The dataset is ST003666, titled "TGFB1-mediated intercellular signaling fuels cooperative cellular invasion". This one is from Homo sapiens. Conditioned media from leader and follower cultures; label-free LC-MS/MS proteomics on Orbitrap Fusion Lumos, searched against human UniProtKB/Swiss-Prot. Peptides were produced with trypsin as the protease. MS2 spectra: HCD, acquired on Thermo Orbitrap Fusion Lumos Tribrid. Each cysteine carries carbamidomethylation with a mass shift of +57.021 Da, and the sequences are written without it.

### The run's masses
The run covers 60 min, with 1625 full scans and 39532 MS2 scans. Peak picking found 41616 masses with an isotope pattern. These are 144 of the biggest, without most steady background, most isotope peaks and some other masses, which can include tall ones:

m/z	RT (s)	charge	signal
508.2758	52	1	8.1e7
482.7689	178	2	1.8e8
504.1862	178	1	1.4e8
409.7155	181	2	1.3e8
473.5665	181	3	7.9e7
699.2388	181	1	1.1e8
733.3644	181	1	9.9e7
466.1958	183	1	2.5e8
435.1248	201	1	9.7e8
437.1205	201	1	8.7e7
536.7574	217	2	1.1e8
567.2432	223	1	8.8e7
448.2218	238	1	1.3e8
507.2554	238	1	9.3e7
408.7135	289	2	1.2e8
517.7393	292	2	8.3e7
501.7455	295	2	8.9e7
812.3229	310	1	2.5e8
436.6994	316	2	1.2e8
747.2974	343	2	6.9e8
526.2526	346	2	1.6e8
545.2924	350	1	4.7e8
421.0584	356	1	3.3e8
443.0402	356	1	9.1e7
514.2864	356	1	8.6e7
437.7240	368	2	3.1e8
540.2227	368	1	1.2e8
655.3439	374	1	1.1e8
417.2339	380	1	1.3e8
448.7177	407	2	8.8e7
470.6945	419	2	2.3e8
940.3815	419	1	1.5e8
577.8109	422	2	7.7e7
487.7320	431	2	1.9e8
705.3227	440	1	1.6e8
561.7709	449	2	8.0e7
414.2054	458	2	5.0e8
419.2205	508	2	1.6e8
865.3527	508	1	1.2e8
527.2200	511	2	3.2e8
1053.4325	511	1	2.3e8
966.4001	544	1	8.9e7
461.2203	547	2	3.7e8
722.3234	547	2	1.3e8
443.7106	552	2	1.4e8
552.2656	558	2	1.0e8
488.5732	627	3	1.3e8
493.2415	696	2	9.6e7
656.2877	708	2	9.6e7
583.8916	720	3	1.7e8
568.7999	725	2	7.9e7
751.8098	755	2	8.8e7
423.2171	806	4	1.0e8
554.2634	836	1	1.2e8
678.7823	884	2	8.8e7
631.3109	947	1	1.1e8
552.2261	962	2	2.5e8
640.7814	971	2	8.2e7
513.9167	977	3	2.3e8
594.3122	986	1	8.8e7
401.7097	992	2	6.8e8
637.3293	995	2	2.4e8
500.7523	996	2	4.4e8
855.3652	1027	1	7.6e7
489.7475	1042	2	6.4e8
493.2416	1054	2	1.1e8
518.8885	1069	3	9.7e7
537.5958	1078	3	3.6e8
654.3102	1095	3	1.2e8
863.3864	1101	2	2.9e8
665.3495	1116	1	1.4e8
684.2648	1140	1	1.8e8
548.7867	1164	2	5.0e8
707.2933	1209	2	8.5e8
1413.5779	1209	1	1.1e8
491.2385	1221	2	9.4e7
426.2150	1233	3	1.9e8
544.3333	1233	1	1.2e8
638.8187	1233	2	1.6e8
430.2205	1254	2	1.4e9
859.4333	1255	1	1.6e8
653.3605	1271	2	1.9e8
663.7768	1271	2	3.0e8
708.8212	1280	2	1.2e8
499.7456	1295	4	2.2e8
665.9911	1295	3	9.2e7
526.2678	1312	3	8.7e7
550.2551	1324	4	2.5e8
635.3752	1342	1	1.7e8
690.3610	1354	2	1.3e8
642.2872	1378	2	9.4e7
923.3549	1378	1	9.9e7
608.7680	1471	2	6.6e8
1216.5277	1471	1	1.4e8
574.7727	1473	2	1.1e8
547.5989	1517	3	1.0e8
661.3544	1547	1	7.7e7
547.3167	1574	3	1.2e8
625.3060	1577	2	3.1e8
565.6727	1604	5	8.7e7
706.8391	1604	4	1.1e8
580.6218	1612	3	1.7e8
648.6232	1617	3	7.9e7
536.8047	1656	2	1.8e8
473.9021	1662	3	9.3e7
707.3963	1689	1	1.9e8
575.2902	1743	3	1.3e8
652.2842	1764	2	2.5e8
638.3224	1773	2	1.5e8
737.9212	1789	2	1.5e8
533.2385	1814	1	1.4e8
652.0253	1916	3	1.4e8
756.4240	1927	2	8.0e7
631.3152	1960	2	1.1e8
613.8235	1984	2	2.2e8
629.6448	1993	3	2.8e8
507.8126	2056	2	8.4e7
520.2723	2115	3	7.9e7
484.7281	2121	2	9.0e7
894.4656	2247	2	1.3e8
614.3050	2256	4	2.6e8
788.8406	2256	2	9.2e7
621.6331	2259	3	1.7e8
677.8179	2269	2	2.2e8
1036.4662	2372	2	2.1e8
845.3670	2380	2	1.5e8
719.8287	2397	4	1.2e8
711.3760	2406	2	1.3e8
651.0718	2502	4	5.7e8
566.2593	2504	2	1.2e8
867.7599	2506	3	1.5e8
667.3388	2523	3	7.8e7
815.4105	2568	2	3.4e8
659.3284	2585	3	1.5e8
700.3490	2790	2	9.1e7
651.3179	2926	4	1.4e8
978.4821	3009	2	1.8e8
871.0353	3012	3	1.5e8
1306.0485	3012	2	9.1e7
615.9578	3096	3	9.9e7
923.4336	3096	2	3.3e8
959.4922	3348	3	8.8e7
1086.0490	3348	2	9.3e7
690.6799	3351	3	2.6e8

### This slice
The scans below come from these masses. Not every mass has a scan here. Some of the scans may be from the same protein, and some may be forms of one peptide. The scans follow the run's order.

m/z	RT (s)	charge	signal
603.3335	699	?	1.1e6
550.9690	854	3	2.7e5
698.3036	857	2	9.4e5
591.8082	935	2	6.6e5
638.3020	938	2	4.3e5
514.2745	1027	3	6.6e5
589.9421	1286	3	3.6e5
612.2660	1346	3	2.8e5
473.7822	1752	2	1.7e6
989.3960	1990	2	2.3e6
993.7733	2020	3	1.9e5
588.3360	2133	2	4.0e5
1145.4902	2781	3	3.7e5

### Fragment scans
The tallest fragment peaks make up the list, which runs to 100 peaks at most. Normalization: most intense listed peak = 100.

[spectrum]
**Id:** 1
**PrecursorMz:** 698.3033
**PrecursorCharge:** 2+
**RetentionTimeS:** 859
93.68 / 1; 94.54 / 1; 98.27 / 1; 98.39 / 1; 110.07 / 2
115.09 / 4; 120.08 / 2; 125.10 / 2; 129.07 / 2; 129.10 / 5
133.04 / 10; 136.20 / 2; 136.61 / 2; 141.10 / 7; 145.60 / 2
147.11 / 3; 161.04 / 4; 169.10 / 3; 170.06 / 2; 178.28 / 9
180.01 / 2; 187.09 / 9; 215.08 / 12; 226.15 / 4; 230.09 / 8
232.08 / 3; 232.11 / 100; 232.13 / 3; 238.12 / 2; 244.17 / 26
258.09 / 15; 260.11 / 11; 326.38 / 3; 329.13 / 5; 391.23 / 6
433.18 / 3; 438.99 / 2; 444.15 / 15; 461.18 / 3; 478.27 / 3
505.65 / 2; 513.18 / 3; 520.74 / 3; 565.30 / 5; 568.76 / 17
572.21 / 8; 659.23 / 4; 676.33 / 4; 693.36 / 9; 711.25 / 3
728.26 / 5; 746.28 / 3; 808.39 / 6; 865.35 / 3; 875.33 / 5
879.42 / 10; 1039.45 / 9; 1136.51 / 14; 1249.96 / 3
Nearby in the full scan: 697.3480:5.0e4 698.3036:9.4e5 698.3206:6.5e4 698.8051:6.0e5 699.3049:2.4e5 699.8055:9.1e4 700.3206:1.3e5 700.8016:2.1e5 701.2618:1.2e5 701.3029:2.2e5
Candidates: {"CVPCADQSSFPK": 0.99}
Protein: Serotransferrin (TF, Q29443, Bos taurus), a common contaminant
Peak assignments: imm(F) 120.08 | y1-H2O 129.10 | a1 133.04 | y1 147.11 | y2-H2O 226.15 | internal PC-CO 230.09 | a2 232.11 | y2 244.17 | internal PC 258.09 | b2 260.11 | internal PCA 329.13 | y3 391.23 | internal PCAD 444.15 | y4 478.27 | y5 565.30 | y10²⁺ 568.76 | internal PCADQ 572.21 | y6-NH3 676.33 | y6 693.36 | y7 808.39 | y8 879.42 | y9 1039.45 | y10 1136.51

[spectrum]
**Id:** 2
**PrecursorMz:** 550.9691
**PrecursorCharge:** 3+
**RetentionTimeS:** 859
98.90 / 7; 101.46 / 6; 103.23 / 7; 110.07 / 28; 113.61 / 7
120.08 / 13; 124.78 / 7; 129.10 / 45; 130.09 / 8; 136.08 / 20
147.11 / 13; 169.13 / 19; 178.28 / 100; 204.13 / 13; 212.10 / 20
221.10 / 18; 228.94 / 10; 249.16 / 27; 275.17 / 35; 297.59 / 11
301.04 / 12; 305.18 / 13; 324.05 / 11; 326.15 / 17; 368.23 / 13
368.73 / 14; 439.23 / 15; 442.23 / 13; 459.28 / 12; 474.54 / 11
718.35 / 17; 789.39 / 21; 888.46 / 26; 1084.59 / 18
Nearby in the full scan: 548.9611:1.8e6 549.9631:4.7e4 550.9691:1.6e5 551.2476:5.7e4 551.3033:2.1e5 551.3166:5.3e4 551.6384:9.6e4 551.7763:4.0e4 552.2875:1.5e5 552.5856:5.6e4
Candidates: {"PNNLKPVVAEFHGTK": 0.99}
Protein: Serotransferrin (TF, Q29443, Bos taurus), a common contaminant
Peak assignments: imm(H) 110.07 | imm(F) 120.08 | y1-H2O 129.10 | y1-NH3 130.09 | y1 147.11 | b2 212.10 | y3 305.18 | b3 326.15 | b4 439.23 | y4 442.23 | y6 718.35 | y7 789.39 | y8 888.46 | y10 1084.59

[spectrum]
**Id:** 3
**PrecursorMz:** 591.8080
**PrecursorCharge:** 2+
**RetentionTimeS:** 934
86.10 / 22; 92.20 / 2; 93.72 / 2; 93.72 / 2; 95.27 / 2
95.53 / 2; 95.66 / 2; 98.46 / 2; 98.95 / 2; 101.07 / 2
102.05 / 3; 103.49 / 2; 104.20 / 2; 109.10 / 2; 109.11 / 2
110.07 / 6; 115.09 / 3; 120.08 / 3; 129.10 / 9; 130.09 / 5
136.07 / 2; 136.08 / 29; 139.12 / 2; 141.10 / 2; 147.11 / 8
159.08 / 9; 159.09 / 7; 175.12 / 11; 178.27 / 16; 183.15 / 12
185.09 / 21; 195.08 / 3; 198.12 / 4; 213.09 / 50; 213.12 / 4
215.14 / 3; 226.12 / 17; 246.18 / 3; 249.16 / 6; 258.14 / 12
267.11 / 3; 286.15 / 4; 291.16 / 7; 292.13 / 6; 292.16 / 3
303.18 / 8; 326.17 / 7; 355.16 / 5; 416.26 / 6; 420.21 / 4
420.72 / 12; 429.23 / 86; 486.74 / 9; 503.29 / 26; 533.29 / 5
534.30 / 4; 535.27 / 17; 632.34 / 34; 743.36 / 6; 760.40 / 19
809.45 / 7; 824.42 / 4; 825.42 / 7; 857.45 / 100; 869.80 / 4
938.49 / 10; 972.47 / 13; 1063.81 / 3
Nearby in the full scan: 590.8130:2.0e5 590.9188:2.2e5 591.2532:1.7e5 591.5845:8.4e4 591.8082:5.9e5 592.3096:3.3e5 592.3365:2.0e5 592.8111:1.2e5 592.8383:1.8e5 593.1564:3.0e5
Candidates: {"LPDPQESIQR": 0.99}
Protein: Serotransferrin (TF, Q29443, Bos taurus), a common contaminant
Peak assignments: imm(L/I) 86.10 | imm(Q) 101.07 | imm(E) 102.05 | y1 175.12 | a2 183.15 | internal PD-CO 185.09 | internal PQ-CO 198.12 | internal PD 213.09 | internal PQ 226.12 | y2-NH3 286.15 | y2 303.18 | b3 326.17 | internal PQE 355.16 | y3 416.26 | y7-NH3²⁺ 420.72 | y7²⁺ 429.23 | y8²⁺ 486.74 | y4 503.29 | y9²⁺ 535.27 | y5 632.34 | y6-NH3 743.36 | y6 760.40 | y7 857.45 | y8 972.47

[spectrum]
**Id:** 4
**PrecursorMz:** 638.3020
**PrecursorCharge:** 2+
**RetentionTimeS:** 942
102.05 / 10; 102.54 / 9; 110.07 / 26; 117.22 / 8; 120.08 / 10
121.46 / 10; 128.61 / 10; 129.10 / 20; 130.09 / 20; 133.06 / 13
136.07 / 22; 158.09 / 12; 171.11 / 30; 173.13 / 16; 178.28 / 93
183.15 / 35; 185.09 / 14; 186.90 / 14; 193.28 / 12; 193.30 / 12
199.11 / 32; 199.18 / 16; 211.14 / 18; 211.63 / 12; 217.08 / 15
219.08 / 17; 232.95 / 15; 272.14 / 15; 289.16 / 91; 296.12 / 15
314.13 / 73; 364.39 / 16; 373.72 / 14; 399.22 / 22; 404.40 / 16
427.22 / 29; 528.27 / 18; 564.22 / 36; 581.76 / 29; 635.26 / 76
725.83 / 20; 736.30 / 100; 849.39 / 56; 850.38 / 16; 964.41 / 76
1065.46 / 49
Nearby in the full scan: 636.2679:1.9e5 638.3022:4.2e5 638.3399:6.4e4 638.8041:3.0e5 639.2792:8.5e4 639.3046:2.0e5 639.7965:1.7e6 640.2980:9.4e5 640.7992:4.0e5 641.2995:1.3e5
Candidates: {"LPTDLTACDNR": 0.99}
Protein: NudC domain-containing protein 1 (NUDCD1, Q96RS6)
Peak assignments: y1-NH3 158.09 | internal PT-CO 171.11 | a2 183.15 | internal PT 199.11 | b2 211.14 | internal TD 217.08 | y2-NH3 272.14 | y2 289.16 | internal PTD-H2O 296.12 | internal PTD 314.13 | a4 399.22 | b4 427.22 | internal PTDLT 528.27 | y4 564.22 | y10²⁺ 581.76 | y5 635.26 | y6 736.30 | y7 849.39 | y8 964.41 | y9 1065.46

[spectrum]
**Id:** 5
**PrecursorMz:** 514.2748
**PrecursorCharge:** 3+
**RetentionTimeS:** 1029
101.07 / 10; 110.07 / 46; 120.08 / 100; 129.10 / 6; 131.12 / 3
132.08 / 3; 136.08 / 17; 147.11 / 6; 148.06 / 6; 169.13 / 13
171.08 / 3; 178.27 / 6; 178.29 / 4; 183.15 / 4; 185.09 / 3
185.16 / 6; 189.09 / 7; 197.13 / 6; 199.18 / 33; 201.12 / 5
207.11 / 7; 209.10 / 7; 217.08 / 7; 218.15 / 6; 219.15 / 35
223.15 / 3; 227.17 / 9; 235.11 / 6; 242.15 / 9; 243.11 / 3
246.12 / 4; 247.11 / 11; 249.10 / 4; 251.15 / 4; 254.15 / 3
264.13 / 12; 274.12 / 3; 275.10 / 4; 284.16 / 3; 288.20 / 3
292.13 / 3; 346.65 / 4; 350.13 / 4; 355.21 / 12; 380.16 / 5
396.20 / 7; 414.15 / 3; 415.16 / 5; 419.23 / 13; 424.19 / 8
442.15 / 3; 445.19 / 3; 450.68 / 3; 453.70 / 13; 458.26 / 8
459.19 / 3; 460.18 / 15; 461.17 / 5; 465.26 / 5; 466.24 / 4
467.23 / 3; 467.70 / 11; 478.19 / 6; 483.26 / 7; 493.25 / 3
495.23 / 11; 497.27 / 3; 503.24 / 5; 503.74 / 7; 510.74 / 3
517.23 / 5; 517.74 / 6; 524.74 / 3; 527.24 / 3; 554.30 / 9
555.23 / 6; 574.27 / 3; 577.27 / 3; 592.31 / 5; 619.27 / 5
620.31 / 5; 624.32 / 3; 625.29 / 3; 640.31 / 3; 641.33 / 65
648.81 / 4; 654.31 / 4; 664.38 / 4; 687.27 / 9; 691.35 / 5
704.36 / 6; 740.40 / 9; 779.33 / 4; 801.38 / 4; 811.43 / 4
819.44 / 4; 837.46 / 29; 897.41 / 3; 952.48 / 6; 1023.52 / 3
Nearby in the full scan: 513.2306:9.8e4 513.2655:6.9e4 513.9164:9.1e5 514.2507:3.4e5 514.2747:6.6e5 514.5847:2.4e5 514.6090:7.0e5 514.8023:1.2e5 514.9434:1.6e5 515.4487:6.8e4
Candidates: {"LLQYADPVSAQHAK": 0.99}
Protein: Polypyrimidine tract-binding protein 1 (PTBP1, P26599)
Peak assignments: imm(Q) 101.07 | imm(H) 110.07 | y1-H2O 129.10 | imm(Y) 136.08 | y1 147.11 | a2 199.18 | y2-NH3 201.12 | y2 218.15 | b2 227.17 | internal PVS 284.16 | internal YAD 350.13 | y3 355.21 | y11³⁺ 396.20 | y8²⁺ 419.23 | internal SAQH 424.19 | y4-H2O 465.26 | y4-NH3 466.24 | internal QYAD 478.19 | y4 483.26 | y5 554.30 | internal PVSAQH 620.31 | y6 641.33 | y12-H2O²⁺ 648.81 | b6 704.36 | y7 740.40 | y8-H2O 819.44 | y8 837.46 | y9 952.48 | y10 1023.52

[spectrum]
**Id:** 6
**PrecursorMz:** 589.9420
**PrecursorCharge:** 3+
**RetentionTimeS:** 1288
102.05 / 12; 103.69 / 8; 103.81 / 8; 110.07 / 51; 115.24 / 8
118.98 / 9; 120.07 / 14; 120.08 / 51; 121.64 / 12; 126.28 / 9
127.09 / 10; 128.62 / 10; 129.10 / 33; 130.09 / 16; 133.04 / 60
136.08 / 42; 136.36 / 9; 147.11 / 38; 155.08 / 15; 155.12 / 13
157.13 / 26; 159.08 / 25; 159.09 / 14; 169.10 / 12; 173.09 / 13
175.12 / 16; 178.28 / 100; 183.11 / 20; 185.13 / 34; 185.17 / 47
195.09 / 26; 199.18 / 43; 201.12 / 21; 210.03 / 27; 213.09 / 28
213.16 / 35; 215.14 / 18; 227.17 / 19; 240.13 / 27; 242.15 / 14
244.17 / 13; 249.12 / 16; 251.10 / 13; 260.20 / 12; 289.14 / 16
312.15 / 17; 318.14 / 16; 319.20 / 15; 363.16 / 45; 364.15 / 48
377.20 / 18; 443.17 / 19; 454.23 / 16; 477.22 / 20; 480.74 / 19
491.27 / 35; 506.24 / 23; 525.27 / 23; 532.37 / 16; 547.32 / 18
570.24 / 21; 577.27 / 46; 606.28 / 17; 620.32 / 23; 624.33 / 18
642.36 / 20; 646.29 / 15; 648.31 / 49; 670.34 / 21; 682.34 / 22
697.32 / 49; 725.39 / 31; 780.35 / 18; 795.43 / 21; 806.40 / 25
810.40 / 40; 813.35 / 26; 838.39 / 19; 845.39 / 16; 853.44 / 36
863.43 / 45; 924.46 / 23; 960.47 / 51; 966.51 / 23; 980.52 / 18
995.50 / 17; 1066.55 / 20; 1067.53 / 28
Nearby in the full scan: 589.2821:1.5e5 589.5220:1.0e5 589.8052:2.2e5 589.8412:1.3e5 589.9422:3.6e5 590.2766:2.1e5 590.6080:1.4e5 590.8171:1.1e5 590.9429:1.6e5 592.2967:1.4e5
Candidates: {"GHPDVAACPGSLDCALK": 0.99}
Protein: Neural proliferation differentiation and control protein 1 (NPDC1, Q9NQX5)
Peak assignments: imm(H) 110.07 | y1-H2O 129.10 | y1-NH3 130.09 | imm(C(cam)) 133.04 | y1 147.11 | b2 195.09 | internal VAA 242.15 | y2 260.20 | b6²⁺ 289.14 | internal PDV 312.15 | internal PDVAA 454.23 | y9²⁺ 480.74 | y4 491.27 | b5 506.24 | b6 577.27 | y5 606.28 | b7 648.31 | y7 806.40 | y8 863.43 | y9 960.47

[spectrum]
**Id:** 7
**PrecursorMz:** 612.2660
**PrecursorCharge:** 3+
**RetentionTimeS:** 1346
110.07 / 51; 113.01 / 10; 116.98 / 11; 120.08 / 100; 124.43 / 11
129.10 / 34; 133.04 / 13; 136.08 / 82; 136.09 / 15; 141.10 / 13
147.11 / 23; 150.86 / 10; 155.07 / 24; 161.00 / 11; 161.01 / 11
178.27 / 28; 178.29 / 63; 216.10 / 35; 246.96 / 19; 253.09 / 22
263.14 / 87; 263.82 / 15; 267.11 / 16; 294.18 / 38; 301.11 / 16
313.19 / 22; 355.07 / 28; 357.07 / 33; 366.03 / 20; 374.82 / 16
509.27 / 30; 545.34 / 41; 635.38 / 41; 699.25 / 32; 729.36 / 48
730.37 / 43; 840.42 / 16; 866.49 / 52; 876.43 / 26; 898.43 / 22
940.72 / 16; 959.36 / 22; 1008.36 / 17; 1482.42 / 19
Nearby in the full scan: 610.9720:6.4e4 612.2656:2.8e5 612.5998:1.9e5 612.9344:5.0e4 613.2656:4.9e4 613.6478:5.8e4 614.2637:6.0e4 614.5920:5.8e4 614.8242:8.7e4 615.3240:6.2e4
Candidates: {"ACSNHEPYFGYSGAFK": 0.90}
Protein: Serotransferrin (TF, Q29443, Bos taurus), a common contaminant
Peak assignments: imm(H) 110.07 | imm(F) 120.08 | y1-H2O 129.10 | imm(C(cam)) 133.04 | imm(Y) 136.08 | y1 147.11 | internal SGA 216.10 | y2 294.18 | y5 509.27 | b6 699.25 | y7 729.36 | y8 876.43 | b8 959.36

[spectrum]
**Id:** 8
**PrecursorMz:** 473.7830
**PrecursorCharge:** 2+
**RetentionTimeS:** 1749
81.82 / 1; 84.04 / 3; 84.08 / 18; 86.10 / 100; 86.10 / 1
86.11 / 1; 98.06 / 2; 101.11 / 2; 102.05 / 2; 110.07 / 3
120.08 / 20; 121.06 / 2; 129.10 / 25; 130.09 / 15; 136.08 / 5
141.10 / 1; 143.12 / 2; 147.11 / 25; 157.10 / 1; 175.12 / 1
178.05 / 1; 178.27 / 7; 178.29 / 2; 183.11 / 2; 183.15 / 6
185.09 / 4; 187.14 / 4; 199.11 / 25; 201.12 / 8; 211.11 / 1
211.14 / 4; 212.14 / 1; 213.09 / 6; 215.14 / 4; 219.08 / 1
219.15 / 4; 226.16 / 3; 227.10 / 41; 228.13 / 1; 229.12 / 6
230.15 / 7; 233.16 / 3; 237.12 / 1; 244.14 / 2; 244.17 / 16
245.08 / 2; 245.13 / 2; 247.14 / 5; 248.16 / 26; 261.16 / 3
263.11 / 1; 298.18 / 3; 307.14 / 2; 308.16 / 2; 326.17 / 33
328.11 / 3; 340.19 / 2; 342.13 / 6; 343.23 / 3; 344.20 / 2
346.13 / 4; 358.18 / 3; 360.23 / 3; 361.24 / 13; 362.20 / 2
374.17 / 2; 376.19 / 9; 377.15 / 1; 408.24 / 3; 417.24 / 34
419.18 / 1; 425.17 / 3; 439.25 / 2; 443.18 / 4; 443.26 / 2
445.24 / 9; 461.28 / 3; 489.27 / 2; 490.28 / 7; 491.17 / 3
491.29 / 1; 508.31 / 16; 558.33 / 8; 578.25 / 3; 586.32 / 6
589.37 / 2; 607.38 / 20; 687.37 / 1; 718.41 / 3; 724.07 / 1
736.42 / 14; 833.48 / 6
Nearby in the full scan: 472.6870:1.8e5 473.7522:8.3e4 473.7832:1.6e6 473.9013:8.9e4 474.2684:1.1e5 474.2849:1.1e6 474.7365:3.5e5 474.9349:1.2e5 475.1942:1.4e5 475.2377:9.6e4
Candidates: {"IPEVFLTK": 0.99}
Protein: Vitamin D-binding protein (GC, Q3MHN5, Bos taurus), a common contaminant
Peak assignments: imm(E-H2O) 84.04 | imm(K-NH3) 84.08 | imm(L/I) 86.10 | imm(K) 101.11 | imm(E) 102.05 | imm(F) 120.08 | y1-H2O 129.10 | y1-NH3 130.09 | y1 147.11 | a2 183.15 | internal LT-CO 187.14 | internal PE-CO 199.11 | internal EV-CO 201.12 | internal EV-H2O 211.11 | b2 211.14 | internal LT 215.14 | internal VF-CO 219.15 | internal PE 227.10 | internal EV 229.12 | y2-H2O 230.15 | internal FL-CO 233.16 | internal VF 247.14 | y2 248.16 | internal FL 261.16 | internal PEV-H2O 308.16 | internal PEV 326.17 | b3 340.19 | y3-H2O 343.23 | internal FLT-H2O 344.20 | internal EVF-H2O 358.18 | internal VFL 360.23 | y3 361.24 | internal FLT 362.20 | internal EVF 376.19 | y7-H2O²⁺ 408.24 | y7²⁺ 417.24 | b4 439.25 | internal VFLT 461.28 | internal EVFL 489.27 | y4-NH3 491.29 | y4 508.31 | a5 558.33 | b5 586.32 | y5-H2O 589.37 | y5 607.38 | internal PEVFLT 687.37 | y6-H2O 718.41 | y6 736.42 | y7 833.48

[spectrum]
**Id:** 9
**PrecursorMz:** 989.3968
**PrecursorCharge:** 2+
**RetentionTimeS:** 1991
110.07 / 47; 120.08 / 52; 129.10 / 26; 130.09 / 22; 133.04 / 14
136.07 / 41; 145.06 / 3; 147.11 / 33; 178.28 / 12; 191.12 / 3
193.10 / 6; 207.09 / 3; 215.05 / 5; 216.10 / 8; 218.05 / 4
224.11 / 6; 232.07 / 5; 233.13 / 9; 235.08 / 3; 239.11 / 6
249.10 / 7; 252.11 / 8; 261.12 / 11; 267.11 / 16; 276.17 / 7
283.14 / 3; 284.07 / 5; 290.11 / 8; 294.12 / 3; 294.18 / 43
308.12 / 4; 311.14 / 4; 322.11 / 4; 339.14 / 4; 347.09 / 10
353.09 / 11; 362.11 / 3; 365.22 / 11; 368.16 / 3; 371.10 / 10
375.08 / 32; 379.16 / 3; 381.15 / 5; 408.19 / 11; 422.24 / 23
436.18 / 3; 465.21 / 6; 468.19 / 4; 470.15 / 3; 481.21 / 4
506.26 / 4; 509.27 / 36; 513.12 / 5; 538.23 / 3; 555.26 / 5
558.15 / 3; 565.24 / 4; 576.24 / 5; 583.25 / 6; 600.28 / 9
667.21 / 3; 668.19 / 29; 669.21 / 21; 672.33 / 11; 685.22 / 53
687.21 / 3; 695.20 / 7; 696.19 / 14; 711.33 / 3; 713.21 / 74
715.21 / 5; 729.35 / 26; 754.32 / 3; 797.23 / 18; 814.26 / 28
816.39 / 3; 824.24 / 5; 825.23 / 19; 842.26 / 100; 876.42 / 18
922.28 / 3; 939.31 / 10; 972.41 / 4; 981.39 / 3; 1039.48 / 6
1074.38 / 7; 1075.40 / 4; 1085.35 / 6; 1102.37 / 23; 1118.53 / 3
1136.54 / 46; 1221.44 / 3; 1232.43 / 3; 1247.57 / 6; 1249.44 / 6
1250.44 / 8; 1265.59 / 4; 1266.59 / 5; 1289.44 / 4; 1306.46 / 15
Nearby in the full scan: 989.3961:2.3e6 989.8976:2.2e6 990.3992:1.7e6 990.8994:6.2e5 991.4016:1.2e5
Compared with scan 7, the neutral mass is about 143.00 Da heavier. The peaks in common include scan 7's y1, y2, y5, y7 and y8. Shifted by that mass: that scan's b6 to 842.26 (b7 here), b8 to 1102.37 (b9 here).
Candidates: {"CACSN[Ammonia-loss]HEPYFGYSGAFK": 0.60}
Protein: Serotransferrin (TF, Q29443, Bos taurus), a common contaminant, if the peptide is right
Peak assignments: imm(H) 110.07 | imm(F) 120.08 | y1-H2O 129.10 | y1-NH3 130.09 | a1 133.04 | imm(Y) 136.07 | internal SG 145.06 | y1 147.11 | internal N[Ammonia-loss]H-CO 207.09 | internal SGA 216.10 | b2 232.07 | internal PY-CO 233.13 | internal N[Ammonia-loss]H 235.08 | internal HE-CO 239.11 | internal HE-H2O 249.10 | internal PY 261.12 | internal HE 267.11 | y2-H2O 276.17 | internal GYS-H2O 290.11 | y2 294.18 | internal GYS 308.12 | internal SN[Ammonia-loss]H 322.11 | y3 365.22 | internal YFG 368.16 | internal YSGA 379.16 | internal PYF 408.19 | y4 422.24 | internal PYFG 465.21 | b8²⁺ 470.15 | y5 509.27 | b5-H2O 558.15 | y6 672.33 | a6 685.22 | b6-H2O 695.20 | b6-NH3 696.19 | b6 713.21 | y7 729.35 | a7 814.26 | b7-H2O 824.24 | b7-NH3 825.23 | b7 842.26 | y8 876.42 | b8-NH3 922.28 | b8 939.31 | y9 1039.48 | a9 1074.38 | b9-NH3 1085.35 | b9 1102.37 | y10-H2O 1118.53 | y10 1136.54 | a10 1221.44 | b10-NH3 1232.43 | y11-H2O 1247.57 | b10 1249.44 | b10 iso1 1250.44 | y11 1265.59 | y11 iso1 1266.59 | b11-NH3 1289.44 | b11 1306.46

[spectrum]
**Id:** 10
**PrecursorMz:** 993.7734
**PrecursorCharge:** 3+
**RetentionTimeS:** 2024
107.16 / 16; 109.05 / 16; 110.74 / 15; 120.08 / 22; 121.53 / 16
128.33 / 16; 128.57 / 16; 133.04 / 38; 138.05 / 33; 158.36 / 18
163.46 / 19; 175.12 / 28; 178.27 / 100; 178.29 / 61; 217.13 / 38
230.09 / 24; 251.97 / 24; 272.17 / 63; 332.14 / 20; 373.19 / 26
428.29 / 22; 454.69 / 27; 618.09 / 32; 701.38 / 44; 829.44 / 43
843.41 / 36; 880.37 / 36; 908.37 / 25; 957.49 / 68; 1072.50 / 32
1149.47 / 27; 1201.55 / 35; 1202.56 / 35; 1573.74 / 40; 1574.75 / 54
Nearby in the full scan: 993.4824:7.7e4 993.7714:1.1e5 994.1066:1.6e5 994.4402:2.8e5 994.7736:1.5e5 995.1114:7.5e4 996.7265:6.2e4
Candidates: {"CPPGAHACGPCLQPFQEDQQGLCVPR": 0.90}
Protein: Neural proliferation differentiation and control protein 1 (NPDC1, Q9NQX5)
Peak assignments: imm(F) 120.08 | a1 133.04 | y1 175.12 | a2 230.09 | y2 272.17 | internal QPF 373.19 | b9²⁺ 454.69 | y6 701.38 | y7 829.44 | y8 957.49 | y9 1072.50 | y10 1201.55 | y10 iso1 1202.56 | y13 1573.74 | y13 iso1 1574.75

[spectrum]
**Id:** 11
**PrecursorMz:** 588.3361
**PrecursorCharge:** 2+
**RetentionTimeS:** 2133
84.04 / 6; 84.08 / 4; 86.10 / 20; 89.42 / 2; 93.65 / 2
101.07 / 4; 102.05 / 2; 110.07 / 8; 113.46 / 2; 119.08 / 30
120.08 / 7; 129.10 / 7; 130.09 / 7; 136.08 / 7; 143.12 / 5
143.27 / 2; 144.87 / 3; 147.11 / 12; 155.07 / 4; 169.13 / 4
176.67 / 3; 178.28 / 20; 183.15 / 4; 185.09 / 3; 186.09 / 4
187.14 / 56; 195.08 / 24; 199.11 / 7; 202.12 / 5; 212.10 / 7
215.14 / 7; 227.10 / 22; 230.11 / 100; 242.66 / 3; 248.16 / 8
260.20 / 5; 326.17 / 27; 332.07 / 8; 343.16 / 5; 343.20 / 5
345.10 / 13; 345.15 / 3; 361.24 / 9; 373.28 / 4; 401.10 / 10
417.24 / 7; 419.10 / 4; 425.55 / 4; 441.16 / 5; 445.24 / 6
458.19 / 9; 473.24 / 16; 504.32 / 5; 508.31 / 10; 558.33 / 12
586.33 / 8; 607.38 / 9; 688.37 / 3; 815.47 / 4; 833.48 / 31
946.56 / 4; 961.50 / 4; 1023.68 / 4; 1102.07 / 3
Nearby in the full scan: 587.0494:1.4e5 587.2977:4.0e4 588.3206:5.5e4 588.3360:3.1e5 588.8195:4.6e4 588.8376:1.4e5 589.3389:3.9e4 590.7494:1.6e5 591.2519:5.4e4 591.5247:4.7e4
Relative to scan 8, this peptide measures about 229.11 Da heavier. Shared peaks include that scan's y1, y2, y3, y4, y5, y7 and y7²⁺.
Candidates: {"TQIPEVFLTK": 0.99}
Protein: Vitamin D-binding protein (GC, Q3MHN5, Bos taurus), a common contaminant
Peak assignments: imm(E-H2O) 84.04 | imm(K-NH3) 84.08 | imm(L/I) 86.10 | imm(Q) 101.07 | imm(E) 102.05 | imm(F) 120.08 | y1-H2O 129.10 | y1-NH3 130.09 | y1 147.11 | internal LT-CO 187.14 | internal PE-CO 199.11 | a2 202.12 | b2-H2O 212.10 | internal LT 215.14 | internal PE 227.10 | b2 230.11 | y2 248.16 | b3-NH3 326.17 | b3 343.20 | y3 361.24 | y7²⁺ 417.24 | internal PEVF 473.24 | y4 508.31 | internal PEVFL 586.33 | y5 607.38 | y7-H2O 815.47 | y7 833.48 | y8 946.56

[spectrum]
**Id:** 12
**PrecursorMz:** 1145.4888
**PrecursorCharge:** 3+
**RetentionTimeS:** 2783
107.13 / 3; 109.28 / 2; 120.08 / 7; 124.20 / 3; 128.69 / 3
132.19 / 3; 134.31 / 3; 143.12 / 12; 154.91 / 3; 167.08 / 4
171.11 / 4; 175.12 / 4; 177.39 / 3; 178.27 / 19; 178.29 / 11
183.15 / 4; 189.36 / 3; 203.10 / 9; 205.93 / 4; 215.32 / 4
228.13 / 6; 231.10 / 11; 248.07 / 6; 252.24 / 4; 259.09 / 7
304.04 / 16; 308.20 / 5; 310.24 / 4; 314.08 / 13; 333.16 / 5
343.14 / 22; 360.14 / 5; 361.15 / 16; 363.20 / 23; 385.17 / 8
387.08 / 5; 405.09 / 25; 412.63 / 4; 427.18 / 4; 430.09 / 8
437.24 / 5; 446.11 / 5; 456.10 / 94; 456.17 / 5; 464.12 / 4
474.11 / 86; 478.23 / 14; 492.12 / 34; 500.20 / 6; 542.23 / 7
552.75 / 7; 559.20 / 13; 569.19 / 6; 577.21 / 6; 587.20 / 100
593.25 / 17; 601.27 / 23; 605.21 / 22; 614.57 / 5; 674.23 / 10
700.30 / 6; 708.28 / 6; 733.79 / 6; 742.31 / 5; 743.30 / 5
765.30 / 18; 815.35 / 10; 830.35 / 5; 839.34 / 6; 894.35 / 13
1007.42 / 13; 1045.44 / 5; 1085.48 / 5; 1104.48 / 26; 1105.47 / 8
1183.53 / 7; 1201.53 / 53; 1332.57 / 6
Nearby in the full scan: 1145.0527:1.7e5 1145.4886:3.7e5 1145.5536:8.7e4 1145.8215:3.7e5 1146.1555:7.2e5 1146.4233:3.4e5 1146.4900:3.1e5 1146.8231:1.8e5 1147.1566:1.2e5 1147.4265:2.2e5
Candidates: {"GLGIDEDDPTADDTSAAVTEEMPPLEGDDDTSR": 0.90}
Protein: Heat shock protein HSP 90-alpha (HSP90AA1, P07900)
Peak assignments: a2 143.12 | b2 171.11 | y1 175.12 | b3 228.13 | internal PPL 308.20 | internal TEE 360.14 | y3 363.20 | internal DPTA 385.17 | internal PPLE 437.24 | y4 478.23 | internal PTADD 500.20 | y10²⁺ 552.75 | y5 593.25 | y11²⁺ 601.27 | y6 708.28 | y7 765.30 | b8 815.35 | y8 894.35 | y9 1007.42 | y10 1104.48 | y11-H2O 1183.53 | y11 1201.53 | y12 1332.57

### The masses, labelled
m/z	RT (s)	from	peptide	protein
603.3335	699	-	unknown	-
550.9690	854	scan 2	PNNLKPVVAEFHGTK	TF of Bos taurus, a contaminant
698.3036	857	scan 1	CVPCADQSSFPK	TF of Bos taurus, a contaminant
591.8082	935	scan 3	LPDPQESIQR	TF of Bos taurus, a contaminant
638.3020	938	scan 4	LPTDLTACDNR	NUDCD1
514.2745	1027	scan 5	LLQYADPVSAQHAK	PTBP1
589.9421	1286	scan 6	GHPDVAACPGSLDCALK	NPDC1
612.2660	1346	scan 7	ACSNHEPYFGYSGAFK	TF of Bos taurus, a contaminant
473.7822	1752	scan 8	IPEVFLTK	GC of Bos taurus, a contaminant
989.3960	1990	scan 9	CACSN[Ammonia-loss]HEPYFGYSGAFK (uncertain)	TF of Bos taurus, a contaminant, if the peptide is right
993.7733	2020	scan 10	CPPGAHACGPCLQPFQEDQQGLCVPR	NPDC1
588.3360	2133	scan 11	TQIPEVFLTK	GC of Bos taurus, a contaminant
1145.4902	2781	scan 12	GLGIDEDDPTADDTSAAVTEEMPPLEGDDDTSR	HSP90AA1

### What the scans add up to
- Scans 1, 2, 3 and 7: 4 peptides of Serotransferrin (TF, Q29443, Bos taurus), a common contaminant. These scans cover residues 92-106, 157-166, 176-187 and 201-216 of its 704 residues. Scan 9 may belong here too.
- Scans 6 and 10: 2 peptides of Neural proliferation differentiation and control protein 1 (NPDC1, Q9NQX5). These scans cover residues 35-51 and 56-81 of its 325 residues.
- Scans 8 and 11: 2 peptides of Vitamin D-binding protein (GC, Q3MHN5, Bos taurus), a common contaminant. These scans cover residues 353-362 of its 474 residues.